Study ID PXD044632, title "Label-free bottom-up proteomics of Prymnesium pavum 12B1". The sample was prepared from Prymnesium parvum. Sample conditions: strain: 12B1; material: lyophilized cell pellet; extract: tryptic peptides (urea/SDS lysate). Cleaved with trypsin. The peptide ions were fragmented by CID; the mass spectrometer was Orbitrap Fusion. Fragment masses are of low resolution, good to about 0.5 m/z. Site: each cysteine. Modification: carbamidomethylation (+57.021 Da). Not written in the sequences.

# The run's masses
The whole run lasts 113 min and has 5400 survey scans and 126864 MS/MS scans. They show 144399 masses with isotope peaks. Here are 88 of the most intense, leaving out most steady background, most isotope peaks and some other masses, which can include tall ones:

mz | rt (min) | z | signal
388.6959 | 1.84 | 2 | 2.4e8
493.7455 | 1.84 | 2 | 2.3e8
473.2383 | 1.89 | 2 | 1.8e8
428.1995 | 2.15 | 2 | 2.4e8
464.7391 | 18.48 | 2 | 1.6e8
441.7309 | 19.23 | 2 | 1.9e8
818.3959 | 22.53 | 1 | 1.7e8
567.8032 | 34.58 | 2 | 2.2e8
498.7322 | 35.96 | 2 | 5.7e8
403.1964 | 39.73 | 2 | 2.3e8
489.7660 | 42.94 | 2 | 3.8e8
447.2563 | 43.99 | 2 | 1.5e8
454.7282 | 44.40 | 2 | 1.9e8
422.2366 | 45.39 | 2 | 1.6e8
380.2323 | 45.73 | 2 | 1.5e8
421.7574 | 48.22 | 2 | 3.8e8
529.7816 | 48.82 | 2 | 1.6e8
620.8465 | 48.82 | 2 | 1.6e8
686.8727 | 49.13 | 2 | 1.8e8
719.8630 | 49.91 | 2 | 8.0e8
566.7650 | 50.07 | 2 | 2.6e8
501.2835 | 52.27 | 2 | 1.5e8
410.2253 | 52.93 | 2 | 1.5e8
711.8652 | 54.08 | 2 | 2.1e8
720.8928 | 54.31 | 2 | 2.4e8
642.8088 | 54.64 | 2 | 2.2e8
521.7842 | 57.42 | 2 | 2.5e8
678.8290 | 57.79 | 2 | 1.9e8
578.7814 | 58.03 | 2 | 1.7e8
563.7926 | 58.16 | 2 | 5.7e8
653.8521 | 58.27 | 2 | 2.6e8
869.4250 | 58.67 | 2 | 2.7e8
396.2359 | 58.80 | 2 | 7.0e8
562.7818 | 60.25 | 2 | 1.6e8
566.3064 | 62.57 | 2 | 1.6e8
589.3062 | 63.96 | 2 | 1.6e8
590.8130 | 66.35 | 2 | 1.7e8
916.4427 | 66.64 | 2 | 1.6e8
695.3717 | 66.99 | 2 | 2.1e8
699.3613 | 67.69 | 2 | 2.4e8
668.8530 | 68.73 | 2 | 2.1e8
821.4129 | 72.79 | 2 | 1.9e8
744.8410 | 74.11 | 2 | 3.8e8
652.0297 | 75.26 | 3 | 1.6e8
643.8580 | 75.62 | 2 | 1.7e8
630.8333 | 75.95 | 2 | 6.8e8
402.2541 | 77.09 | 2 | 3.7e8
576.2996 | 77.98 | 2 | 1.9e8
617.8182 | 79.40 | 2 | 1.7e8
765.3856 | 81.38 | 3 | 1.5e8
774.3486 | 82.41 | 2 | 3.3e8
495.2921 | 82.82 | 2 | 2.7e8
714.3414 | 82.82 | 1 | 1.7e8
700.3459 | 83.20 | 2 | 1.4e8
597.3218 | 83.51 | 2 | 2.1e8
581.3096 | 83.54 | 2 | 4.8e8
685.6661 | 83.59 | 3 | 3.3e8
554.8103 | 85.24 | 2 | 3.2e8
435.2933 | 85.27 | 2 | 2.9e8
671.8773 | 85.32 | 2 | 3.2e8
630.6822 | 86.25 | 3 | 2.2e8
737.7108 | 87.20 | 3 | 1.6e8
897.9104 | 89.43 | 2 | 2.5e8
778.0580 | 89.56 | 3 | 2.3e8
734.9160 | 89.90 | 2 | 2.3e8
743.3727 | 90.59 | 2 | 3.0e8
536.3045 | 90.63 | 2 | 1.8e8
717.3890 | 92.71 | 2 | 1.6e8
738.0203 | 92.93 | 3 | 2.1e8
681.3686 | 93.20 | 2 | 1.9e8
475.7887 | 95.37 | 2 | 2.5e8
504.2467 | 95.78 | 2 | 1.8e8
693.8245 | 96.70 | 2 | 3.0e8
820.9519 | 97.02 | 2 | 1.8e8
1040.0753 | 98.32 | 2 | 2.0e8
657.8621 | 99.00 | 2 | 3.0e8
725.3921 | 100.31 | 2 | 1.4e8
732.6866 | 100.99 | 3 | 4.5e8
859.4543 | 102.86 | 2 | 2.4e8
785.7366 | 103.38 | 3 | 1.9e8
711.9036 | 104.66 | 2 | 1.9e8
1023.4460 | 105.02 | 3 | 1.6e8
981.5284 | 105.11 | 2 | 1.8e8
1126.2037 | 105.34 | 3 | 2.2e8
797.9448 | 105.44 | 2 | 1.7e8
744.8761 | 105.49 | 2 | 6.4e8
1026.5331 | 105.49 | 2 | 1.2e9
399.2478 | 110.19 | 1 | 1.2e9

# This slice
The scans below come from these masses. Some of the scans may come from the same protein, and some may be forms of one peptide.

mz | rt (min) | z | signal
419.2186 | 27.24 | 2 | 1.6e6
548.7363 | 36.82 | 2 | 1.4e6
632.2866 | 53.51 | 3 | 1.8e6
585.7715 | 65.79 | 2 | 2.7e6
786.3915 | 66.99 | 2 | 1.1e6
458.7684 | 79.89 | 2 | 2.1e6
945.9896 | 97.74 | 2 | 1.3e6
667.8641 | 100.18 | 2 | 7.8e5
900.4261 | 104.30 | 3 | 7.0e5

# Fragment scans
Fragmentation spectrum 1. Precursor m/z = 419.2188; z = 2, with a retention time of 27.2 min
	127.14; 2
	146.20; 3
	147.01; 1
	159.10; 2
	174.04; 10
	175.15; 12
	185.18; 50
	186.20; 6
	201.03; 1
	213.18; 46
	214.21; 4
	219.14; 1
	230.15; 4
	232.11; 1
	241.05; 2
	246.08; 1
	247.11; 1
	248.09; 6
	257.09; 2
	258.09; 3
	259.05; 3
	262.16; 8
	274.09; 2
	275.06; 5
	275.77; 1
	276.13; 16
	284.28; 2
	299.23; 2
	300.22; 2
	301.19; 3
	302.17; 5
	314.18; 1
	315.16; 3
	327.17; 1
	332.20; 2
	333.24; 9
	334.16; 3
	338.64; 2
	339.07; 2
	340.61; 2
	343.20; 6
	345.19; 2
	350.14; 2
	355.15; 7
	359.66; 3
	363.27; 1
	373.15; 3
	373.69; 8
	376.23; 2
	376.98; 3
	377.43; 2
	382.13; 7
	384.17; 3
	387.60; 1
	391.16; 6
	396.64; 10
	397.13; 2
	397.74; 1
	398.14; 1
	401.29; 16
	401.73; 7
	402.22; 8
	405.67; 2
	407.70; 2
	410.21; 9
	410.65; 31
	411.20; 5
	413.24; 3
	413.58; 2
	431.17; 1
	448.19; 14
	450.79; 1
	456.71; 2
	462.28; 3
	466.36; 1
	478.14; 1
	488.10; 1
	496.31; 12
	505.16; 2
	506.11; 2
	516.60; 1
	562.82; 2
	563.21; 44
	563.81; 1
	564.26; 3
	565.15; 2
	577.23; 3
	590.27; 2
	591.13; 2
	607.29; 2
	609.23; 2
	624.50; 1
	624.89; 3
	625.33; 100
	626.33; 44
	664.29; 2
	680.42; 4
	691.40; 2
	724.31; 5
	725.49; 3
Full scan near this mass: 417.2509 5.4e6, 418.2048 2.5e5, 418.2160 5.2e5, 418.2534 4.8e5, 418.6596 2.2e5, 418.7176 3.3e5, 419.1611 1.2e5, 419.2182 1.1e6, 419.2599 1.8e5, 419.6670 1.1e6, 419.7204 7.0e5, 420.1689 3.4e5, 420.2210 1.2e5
Best hit: LVYEGEK
P(correct): 99%
Peaks accounted for:
- 276.13: y2
- 333.24: y3
- 462.28: y4
- 625.33: y5
- 724.31: y6
- 213.18: b2
- 691.40: b6
- 258.09: y2-H2O
- 315.16: y3-H2O
- 185.18: a2
- 410.65: precursor-H2O^2
- 626.33: y5 M+1

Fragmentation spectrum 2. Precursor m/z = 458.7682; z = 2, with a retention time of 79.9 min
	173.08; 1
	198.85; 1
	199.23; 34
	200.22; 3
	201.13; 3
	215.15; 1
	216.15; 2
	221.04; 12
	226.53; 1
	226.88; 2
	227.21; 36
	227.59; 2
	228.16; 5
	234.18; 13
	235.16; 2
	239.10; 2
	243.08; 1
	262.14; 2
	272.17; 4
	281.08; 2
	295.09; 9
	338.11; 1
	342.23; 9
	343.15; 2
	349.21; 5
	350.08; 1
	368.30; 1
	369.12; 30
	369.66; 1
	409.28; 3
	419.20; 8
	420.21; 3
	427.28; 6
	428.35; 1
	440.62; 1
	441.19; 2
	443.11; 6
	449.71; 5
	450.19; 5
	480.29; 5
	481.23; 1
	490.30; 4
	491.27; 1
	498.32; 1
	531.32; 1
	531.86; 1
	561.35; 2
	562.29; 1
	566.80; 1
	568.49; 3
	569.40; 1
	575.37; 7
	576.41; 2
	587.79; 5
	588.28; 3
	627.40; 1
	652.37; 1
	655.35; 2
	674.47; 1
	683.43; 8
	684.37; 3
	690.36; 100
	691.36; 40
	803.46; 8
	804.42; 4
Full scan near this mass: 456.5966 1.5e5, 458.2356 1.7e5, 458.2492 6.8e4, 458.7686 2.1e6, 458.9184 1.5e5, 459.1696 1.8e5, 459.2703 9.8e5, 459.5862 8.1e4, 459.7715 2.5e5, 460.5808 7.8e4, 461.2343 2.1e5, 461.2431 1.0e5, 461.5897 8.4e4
Best hit: ILDILDSK
P(correct): 99%
Peaks accounted for:
- 234.18: y2
- 349.21: y3
- 575.37: y5
- 690.36: y6
- 803.46: y7
- 227.21: b2
- 342.23: b3
- 568.49: b5
- 683.43: b6
- 199.23: a2
- 427.28: a4
- 350.08: y3 M+1
- 569.40: b5 M+1
- 576.41: y5 M+1
- 684.37: b6 M+1
- 691.36: y6 M+1
- 804.42: y7 M+1

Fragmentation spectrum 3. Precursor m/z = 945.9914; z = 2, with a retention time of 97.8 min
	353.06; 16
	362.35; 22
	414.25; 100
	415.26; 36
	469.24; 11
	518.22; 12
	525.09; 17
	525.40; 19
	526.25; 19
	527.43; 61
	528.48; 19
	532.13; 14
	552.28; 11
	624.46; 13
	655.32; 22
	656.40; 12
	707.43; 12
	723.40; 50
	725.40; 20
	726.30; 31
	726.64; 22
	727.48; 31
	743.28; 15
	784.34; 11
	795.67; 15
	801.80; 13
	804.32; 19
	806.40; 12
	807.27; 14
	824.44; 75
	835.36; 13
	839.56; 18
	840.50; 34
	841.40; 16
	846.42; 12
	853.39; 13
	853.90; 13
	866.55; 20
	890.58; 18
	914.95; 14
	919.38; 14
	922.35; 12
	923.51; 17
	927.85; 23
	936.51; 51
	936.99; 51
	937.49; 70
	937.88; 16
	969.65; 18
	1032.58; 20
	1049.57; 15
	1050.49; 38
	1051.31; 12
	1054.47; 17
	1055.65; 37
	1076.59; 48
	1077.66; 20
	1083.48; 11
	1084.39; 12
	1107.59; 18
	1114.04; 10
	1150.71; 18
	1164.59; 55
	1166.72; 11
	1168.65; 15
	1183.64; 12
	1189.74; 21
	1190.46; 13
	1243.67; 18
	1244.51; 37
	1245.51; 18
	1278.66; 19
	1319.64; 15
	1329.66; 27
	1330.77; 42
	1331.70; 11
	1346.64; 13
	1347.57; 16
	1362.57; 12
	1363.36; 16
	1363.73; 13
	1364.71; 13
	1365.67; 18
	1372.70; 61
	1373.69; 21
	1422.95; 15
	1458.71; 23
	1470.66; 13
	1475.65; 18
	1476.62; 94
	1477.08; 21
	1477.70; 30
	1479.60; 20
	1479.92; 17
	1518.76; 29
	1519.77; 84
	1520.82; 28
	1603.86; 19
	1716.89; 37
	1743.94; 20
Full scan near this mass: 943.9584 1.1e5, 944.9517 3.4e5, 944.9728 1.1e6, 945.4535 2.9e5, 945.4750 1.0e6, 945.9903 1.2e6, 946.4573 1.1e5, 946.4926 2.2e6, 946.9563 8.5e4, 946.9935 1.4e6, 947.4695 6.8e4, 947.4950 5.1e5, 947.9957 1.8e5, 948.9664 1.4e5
Best hit: LAVQGGSNGGLLTGNMFVR
P(correct): 99%
Peaks accounted for:
- 552.28: y4
- 723.40: y6
- 824.44: y7
- 1050.49: y9
- 1107.59: y10
- 1164.59: y11
- 1278.66: y12
- 1365.67: y13
- 853.90: y17^2
- 469.24: b5
- 526.25: b6
- 727.48: b8
- 784.34: b9
- 1168.65: b13
- 1470.66: b16
- 1716.89: b18
- 806.40: y7-H2O
- 1032.58: y9-H2O
- 1049.57: b12-H2O
- 1150.71: b13-H2O
- 936.99: precursor-H2O^2
- 1051.31: y9 M+1

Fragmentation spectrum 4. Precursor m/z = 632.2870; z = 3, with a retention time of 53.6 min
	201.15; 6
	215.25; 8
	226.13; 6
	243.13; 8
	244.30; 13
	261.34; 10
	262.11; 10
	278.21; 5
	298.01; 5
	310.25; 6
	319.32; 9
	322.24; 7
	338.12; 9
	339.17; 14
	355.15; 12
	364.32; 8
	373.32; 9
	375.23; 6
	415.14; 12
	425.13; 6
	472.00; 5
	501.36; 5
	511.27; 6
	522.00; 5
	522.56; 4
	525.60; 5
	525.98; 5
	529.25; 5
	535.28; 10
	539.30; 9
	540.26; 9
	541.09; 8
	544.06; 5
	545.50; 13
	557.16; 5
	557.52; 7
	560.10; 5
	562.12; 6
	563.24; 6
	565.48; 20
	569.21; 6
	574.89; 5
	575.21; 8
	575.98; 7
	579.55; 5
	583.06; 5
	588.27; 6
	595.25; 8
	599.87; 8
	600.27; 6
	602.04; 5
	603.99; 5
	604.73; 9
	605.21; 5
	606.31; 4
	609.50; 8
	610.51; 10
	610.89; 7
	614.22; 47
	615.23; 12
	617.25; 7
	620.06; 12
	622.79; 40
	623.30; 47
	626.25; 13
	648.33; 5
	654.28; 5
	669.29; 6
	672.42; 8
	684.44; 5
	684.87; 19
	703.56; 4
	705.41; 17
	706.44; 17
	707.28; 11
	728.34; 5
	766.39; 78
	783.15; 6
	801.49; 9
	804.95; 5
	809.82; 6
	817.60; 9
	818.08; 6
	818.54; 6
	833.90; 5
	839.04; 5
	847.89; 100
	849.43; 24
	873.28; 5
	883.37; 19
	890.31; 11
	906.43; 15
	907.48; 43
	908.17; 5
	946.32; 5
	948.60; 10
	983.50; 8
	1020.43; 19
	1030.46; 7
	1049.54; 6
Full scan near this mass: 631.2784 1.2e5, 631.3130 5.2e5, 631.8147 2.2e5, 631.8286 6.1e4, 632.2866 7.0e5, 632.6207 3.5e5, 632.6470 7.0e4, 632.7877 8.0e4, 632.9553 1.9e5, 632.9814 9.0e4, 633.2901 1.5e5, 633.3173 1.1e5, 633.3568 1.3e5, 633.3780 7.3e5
Best hit: SLYYENIEGGHGGAADNK
P(correct): 90%
Peaks accounted for:
- 261.34: y2
- 575.21: y6
- 684.87: y14^2
- 766.39: y15^2
- 847.89: y16^2
- 201.15: b2
- 364.32: b3
- 535.28: b9^2
- 243.13: y2-H2O
- 614.22: y7-H2O
- 623.30: b11-H2O^2
- 883.37: y10 or b7
- 615.23: y7-H2O M+1

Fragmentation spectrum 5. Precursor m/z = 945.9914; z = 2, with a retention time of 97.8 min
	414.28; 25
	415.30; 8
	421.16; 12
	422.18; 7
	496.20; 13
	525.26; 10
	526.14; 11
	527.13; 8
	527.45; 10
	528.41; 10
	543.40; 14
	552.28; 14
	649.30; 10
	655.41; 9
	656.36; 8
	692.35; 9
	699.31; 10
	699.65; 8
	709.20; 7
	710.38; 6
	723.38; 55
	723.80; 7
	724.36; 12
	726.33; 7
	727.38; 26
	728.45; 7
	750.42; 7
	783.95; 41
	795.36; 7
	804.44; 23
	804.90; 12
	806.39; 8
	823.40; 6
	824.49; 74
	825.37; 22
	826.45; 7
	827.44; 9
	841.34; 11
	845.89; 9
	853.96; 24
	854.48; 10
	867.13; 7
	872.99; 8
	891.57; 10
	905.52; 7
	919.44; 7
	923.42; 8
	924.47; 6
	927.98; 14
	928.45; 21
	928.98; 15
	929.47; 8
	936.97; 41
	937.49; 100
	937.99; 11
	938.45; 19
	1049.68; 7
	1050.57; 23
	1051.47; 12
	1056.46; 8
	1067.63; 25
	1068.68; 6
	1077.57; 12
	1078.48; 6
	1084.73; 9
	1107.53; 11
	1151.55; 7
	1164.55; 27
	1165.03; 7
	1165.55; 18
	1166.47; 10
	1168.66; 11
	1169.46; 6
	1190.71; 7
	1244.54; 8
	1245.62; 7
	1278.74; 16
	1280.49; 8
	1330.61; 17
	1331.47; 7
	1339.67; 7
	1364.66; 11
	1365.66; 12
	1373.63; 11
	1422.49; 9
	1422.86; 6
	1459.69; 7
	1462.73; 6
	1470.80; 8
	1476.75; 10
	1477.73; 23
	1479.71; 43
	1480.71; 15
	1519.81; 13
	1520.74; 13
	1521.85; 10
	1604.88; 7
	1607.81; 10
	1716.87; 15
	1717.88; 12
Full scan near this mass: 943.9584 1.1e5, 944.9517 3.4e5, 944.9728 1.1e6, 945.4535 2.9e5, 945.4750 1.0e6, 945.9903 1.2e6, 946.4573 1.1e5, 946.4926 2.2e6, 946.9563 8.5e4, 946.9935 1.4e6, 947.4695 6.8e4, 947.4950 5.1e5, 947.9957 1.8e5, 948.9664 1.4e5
The same precursor as scan 3 and at about the same time. Recurring here: scan 3's y6, y7, y9, y10, y11, y12, y13 and y17^2.
Best hit: LAVQGGSNGGLLTGNMFVR
P(correct): 99%
Peaks accounted for:
- 421.16: y3
- 552.28: y4
- 723.38: y6
- 824.49: y7
- 1050.57: y9
- 1107.53: y10
- 1164.55: y11
- 1278.74: y12
- 1365.66: y13
- 1422.86: y14
- 1479.71: y15
- 1607.81: y16
- 804.44: y16^2
- 853.96: y17^2
- 727.38: b8
- 841.34: b10
- 1067.63: b12
- 1168.66: b13
- 1339.67: b15
- 1470.80: b16
- 1716.87: b18
- 649.30: y5-NH3
- 806.39: y7-H2O
- 919.44: y8-H2O
- 1462.73: y15-NH3
- 795.36: y16-H2O^2
- 823.40: b10-H2O
- 1049.68: b12-H2O
- 1151.55: b13-NH3
- 699.31: a8
- 936.97: precursor-H2O^2
- 728.45: b8 M+1
- 825.37: y7 M+1
- 1051.47: y9 M+1
- 1068.68: b12 M+1
- 1169.46: b13 M+1
- 1480.71: y15 M+1
- 1717.88: b18 M+1

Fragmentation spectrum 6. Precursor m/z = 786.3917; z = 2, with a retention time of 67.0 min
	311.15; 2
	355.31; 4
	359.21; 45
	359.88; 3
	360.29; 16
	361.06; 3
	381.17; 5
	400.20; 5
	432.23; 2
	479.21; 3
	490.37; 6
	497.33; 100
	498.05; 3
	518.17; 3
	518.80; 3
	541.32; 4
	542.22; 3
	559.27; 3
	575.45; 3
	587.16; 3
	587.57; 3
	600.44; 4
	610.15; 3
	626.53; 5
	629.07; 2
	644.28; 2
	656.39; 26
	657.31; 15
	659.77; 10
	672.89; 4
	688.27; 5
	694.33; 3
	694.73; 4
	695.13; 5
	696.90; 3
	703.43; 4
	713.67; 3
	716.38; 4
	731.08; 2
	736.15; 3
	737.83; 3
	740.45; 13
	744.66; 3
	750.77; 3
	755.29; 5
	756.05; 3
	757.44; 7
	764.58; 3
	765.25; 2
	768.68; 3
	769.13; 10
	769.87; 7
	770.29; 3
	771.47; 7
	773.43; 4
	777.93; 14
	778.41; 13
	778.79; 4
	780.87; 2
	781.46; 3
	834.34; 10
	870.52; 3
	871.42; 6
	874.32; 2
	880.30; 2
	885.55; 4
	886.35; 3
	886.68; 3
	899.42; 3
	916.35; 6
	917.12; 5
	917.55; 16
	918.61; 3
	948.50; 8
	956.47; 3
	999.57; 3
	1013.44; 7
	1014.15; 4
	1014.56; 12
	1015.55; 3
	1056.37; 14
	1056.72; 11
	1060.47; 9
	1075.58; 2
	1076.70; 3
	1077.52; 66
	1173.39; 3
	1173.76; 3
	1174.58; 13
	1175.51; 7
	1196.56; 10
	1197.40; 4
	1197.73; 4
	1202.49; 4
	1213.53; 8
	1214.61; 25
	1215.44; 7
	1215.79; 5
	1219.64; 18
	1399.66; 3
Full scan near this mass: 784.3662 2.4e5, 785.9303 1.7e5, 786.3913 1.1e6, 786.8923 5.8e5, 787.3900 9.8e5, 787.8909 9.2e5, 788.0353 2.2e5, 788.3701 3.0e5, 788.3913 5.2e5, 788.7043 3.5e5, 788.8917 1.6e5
Best hit: LATLCGANDPSLPSR
P(correct): 99%
Peaks accounted for:
- 359.21: y3
- 656.39: y6
- 771.47: y7
- 956.47: y9
- 916.35: b9
- 1213.53: b12
- 381.17: b4-H2O
- 899.42: b9-NH3
- 1196.56: b12-NH3
- 773.43: a8
- 1197.40: b12-NH3 M+1

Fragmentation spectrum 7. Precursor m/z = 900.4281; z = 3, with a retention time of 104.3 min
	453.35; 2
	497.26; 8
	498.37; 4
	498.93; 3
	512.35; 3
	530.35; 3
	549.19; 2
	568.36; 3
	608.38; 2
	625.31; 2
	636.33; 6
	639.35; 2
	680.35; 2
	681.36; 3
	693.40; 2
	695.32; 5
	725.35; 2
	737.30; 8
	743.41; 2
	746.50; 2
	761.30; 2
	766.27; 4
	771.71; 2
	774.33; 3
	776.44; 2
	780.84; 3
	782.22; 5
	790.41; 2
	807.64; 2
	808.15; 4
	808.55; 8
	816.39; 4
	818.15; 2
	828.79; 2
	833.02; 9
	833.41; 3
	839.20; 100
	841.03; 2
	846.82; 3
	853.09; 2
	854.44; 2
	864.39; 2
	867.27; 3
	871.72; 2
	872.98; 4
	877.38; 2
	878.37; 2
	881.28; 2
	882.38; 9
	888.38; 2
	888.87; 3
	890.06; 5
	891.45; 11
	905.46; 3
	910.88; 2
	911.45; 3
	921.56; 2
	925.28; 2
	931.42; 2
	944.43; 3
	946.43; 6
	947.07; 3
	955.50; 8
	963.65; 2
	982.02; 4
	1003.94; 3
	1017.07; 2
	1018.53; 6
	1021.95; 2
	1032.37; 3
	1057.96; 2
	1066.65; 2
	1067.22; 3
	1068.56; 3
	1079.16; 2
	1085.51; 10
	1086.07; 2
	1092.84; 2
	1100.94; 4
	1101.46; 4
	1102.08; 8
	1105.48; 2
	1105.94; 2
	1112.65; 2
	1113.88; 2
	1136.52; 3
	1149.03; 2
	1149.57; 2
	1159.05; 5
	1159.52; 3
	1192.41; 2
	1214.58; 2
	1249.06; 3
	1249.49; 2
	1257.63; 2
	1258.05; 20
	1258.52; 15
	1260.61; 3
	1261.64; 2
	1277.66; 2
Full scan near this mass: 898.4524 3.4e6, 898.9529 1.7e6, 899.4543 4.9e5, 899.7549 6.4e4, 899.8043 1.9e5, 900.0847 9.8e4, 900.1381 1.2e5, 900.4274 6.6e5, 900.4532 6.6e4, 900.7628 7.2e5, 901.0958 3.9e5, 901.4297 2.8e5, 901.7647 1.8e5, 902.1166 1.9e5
Best hit: ALPTFYDASGLHTEQLFATSEDGTK
P(correct): 99%
Peaks accounted for:
- 549.19: y5
- 636.33: y6
- 737.30: y7
- 955.50: y9
- 1068.56: y10
- 1085.51: y20^2
- 1258.05: y23^2
- 530.35: b5
- 693.40: b6
- 1136.52: b11
- 808.55: y8 or b7
- 839.20: y15^2 or y23^3

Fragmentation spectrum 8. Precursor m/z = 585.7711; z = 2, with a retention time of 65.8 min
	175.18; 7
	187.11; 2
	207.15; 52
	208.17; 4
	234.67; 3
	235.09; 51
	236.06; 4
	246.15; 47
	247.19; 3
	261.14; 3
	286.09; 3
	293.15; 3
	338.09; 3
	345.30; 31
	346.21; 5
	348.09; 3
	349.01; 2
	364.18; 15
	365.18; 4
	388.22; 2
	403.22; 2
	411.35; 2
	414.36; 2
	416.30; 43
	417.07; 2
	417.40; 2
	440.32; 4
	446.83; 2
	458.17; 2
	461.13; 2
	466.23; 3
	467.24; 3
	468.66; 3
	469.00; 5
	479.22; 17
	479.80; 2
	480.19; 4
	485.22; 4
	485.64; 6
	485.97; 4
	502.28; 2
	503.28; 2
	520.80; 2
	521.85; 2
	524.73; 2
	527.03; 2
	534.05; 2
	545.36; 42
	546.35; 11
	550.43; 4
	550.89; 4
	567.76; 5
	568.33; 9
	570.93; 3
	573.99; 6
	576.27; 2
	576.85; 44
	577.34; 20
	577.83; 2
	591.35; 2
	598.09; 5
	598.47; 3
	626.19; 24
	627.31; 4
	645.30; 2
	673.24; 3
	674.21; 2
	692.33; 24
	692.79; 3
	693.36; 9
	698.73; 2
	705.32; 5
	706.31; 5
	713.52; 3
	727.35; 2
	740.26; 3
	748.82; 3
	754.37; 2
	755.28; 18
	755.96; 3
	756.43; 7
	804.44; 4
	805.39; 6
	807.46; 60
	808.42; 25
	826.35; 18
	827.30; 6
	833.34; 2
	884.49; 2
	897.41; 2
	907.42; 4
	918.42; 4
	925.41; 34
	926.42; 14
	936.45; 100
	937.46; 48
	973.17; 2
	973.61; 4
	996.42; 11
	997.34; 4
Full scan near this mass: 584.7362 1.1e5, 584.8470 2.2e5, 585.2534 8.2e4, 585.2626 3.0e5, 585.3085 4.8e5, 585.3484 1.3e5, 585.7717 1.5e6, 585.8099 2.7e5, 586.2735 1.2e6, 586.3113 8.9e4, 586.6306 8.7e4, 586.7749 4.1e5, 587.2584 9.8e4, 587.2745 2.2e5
Best hit: AYEDFEAVAR
P(correct): 99%
Peaks accounted for:
- 175.18: y1
- 246.15: y2
- 345.30: y3
- 416.30: y4
- 545.36: y5
- 692.33: y6
- 807.46: y7
- 936.45: y8
- 235.09: b2
- 364.18: b3
- 479.22: b4
- 626.19: b5
- 755.28: b6
- 826.35: b7
- 925.41: b8
- 996.42: b9
- 918.42: y8-H2O
- 461.13: b4-H2O
- 907.42: b8-H2O
- 207.15: a2
- 576.85: precursor-H2O^2
- 365.18: b3 M+1
- 546.35: y5 M+1
- 627.31: b5 M+1
- 808.42: y7 M+1
- 827.30: b7 M+1
- 926.42: b8 M+1
- 937.46: y8 M+1
- 997.34: b9 M+1

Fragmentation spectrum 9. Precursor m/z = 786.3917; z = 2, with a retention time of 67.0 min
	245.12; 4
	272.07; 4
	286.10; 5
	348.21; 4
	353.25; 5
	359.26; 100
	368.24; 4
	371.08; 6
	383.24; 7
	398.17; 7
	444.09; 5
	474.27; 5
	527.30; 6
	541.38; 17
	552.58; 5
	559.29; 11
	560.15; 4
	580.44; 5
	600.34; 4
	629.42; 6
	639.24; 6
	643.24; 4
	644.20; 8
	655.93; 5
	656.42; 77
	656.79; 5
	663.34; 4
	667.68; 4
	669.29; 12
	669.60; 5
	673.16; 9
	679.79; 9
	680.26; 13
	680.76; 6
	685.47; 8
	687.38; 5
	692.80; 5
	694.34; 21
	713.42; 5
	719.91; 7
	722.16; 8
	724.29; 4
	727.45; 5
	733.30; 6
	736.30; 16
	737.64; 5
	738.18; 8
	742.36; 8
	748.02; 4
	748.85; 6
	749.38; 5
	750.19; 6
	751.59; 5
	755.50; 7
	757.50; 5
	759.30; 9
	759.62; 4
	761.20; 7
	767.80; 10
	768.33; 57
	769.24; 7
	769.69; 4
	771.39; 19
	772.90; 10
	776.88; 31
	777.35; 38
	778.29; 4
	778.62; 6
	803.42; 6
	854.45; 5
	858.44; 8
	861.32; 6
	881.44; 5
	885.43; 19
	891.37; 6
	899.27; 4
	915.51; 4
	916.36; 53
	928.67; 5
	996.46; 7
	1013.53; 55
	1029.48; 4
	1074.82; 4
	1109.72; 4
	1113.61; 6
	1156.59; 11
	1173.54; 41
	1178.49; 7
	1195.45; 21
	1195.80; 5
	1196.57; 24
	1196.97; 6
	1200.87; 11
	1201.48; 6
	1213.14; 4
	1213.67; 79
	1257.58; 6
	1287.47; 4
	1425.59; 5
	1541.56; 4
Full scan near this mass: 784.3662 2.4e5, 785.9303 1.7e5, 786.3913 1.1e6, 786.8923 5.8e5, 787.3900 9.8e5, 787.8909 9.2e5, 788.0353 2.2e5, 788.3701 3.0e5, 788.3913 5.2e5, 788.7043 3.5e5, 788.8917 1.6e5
The same precursor as scan 6 and at about the same time. Shared peaks include scan 6's b9, b12, y3, y6 and y7.
Best hit: LATLCGANDPSLPSR
P(correct): 99%
Peaks accounted for:
- 359.26: y3
- 656.42: y6
- 771.39: y7
- 885.43: y8
- 1013.53: y10
- 1173.54: y11
- 694.34: y13^2
- 286.10: b3
- 687.38: b7
- 916.36: b9
- 1213.67: b12
- 245.12: y2-NH3
- 1156.59: y11-NH3
- 685.47: y13-H2O^2
- 669.29: b7-H2O
- 1195.45: b12-H2O
- 1196.57: b12-NH3
- 541.38: b5-H2O or y5-H2O
- 559.29: y5 or b5
- 777.35: precursor-H2O^2

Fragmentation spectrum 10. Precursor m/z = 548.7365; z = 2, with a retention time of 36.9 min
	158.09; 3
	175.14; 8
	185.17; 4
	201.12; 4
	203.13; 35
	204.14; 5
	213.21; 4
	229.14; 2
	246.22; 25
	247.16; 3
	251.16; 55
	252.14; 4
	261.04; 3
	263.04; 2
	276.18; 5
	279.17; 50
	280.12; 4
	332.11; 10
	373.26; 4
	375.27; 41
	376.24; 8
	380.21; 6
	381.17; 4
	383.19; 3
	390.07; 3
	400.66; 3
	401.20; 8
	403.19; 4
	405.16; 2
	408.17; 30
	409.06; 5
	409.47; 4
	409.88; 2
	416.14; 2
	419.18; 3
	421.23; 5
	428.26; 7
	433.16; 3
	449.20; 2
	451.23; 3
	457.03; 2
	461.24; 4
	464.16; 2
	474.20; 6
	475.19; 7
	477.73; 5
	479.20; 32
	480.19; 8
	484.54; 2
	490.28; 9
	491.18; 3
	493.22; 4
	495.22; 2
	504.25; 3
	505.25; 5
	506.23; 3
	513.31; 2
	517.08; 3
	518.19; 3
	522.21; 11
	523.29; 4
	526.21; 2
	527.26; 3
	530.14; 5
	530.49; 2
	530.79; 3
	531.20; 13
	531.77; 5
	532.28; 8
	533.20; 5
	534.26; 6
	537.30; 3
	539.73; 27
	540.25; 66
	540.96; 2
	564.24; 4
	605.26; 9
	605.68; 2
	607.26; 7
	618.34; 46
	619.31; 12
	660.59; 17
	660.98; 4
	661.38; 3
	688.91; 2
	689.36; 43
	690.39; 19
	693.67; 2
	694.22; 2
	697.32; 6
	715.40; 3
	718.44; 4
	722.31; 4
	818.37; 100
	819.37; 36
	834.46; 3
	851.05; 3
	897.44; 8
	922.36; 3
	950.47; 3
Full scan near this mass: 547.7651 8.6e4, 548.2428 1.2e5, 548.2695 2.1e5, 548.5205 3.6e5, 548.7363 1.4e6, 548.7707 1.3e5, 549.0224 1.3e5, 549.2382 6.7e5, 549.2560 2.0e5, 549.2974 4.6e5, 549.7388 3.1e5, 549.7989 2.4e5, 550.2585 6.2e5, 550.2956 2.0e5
Best hit: FMEAAGDEAR
P(correct): 99%
Peaks accounted for:
- 175.14: y1
- 246.22: y2
- 375.27: y3
- 490.28: y4
- 618.34: y6
- 689.36: y7
- 818.37: y8
- 279.17: b2
- 408.17: b3
- 479.20: b4
- 607.26: b6
- 722.31: b7
- 922.36: b9
- 158.09: y1-NH3
- 229.14: y2-NH3
- 461.24: b4-H2O
- 251.16: a2
- 380.21: a3
- 451.23: a4
- 539.73: precursor-H2O^2
- 376.24: y3 M+1
- 409.06: b3 M+1
- 480.19: b4 M+1
- 491.18: y4 M+1
- 619.31: y6 M+1
- 690.39: y7 M+1
- 819.37: y8 M+1

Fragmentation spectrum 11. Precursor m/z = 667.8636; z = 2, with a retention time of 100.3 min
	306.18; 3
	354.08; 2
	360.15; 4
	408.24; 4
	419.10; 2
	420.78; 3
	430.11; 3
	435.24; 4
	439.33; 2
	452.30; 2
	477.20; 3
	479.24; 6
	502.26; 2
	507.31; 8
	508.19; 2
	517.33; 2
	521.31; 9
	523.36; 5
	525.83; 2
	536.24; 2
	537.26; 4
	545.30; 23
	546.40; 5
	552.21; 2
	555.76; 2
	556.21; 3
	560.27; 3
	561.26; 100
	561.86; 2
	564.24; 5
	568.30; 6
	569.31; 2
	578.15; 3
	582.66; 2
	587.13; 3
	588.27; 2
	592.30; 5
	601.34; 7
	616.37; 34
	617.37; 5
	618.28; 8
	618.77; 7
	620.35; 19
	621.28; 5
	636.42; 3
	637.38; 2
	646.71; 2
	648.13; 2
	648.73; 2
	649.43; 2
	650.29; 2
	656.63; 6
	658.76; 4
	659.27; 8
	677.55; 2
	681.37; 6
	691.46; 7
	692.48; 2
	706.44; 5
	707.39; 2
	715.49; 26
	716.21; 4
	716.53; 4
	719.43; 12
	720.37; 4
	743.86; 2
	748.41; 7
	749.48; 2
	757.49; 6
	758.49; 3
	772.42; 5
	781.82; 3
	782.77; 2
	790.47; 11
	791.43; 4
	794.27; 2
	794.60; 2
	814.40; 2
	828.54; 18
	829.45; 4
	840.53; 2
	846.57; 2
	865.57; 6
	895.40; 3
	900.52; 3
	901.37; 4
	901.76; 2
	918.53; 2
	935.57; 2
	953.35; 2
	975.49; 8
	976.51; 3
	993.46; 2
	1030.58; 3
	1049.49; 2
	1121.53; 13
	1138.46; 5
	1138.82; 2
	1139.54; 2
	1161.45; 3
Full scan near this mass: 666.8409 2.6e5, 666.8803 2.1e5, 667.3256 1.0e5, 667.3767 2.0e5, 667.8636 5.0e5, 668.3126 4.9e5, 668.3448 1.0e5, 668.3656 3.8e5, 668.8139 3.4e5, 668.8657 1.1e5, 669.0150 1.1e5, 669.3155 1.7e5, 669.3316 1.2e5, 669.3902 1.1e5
Best hit: VPYFLVAPAAMR
P(correct): 99%
Peaks accounted for:
- 306.18: y2
- 545.30: y5
- 616.37: y6
- 715.49: y7
- 828.54: y8
- 975.49: y9
- 507.31: b4
- 620.35: b5
- 719.43: b6
- 790.47: b7
- 1121.53: y10-NH3
- 772.42: b7-H2O
- 479.24: a4
- 691.46: a6
- 508.19: b4 M+1
- 546.40: y5 M+1
- 617.37: y6 M+1
- 621.28: b5 M+1
- 720.37: b6 M+1
- 791.43: b7 M+1
- 829.45: y8 M+1
- 976.51: y9 M+1

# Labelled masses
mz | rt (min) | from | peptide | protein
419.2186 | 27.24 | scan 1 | LVYEGEK | Prolyl endopeptidase (A0AB34ITX2)
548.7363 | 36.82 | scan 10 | FMEAAGDEAR | Prolyl endopeptidase (A0AB34ITX2)
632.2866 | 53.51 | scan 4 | SLYYENIEGGHGGAADNK | Prolyl endopeptidase (A0AB34ITX2)
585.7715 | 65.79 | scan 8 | AYEDFEAVAR | Prolyl endopeptidase (A0AB34ITX2)
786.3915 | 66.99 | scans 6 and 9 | LATLCGANDPSLPSR | Prolyl endopeptidase (A0AB34ITX2)
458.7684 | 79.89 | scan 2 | ILDILDSK | Prolyl endopeptidase (A0AB34ITX2)
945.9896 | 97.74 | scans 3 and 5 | LAVQGGSNGGLLTGNMFVR | Prolyl endopeptidase (A0AB34ITX2)
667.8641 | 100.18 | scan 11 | VPYFLVAPAAMR | Prolyl endopeptidase (A0AB34ITX2)
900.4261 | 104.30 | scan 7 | ALPTFYDASGLHTEQLFATSEDGTK | Prolyl endopeptidase (A0AB34ITX2)

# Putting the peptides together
- Scans 1, 2, 3, 4, 5, 6, 7, 8, 9, 10 and 11: 9 peptides of Prolyl endopeptidase (AB1Y20_008671, A0AB34ITX2). These scans cover residues 27-41, 87-94, 256-262, 344-353, 457-493, 558-567, 580-598 and 689-706 of its 776 residues.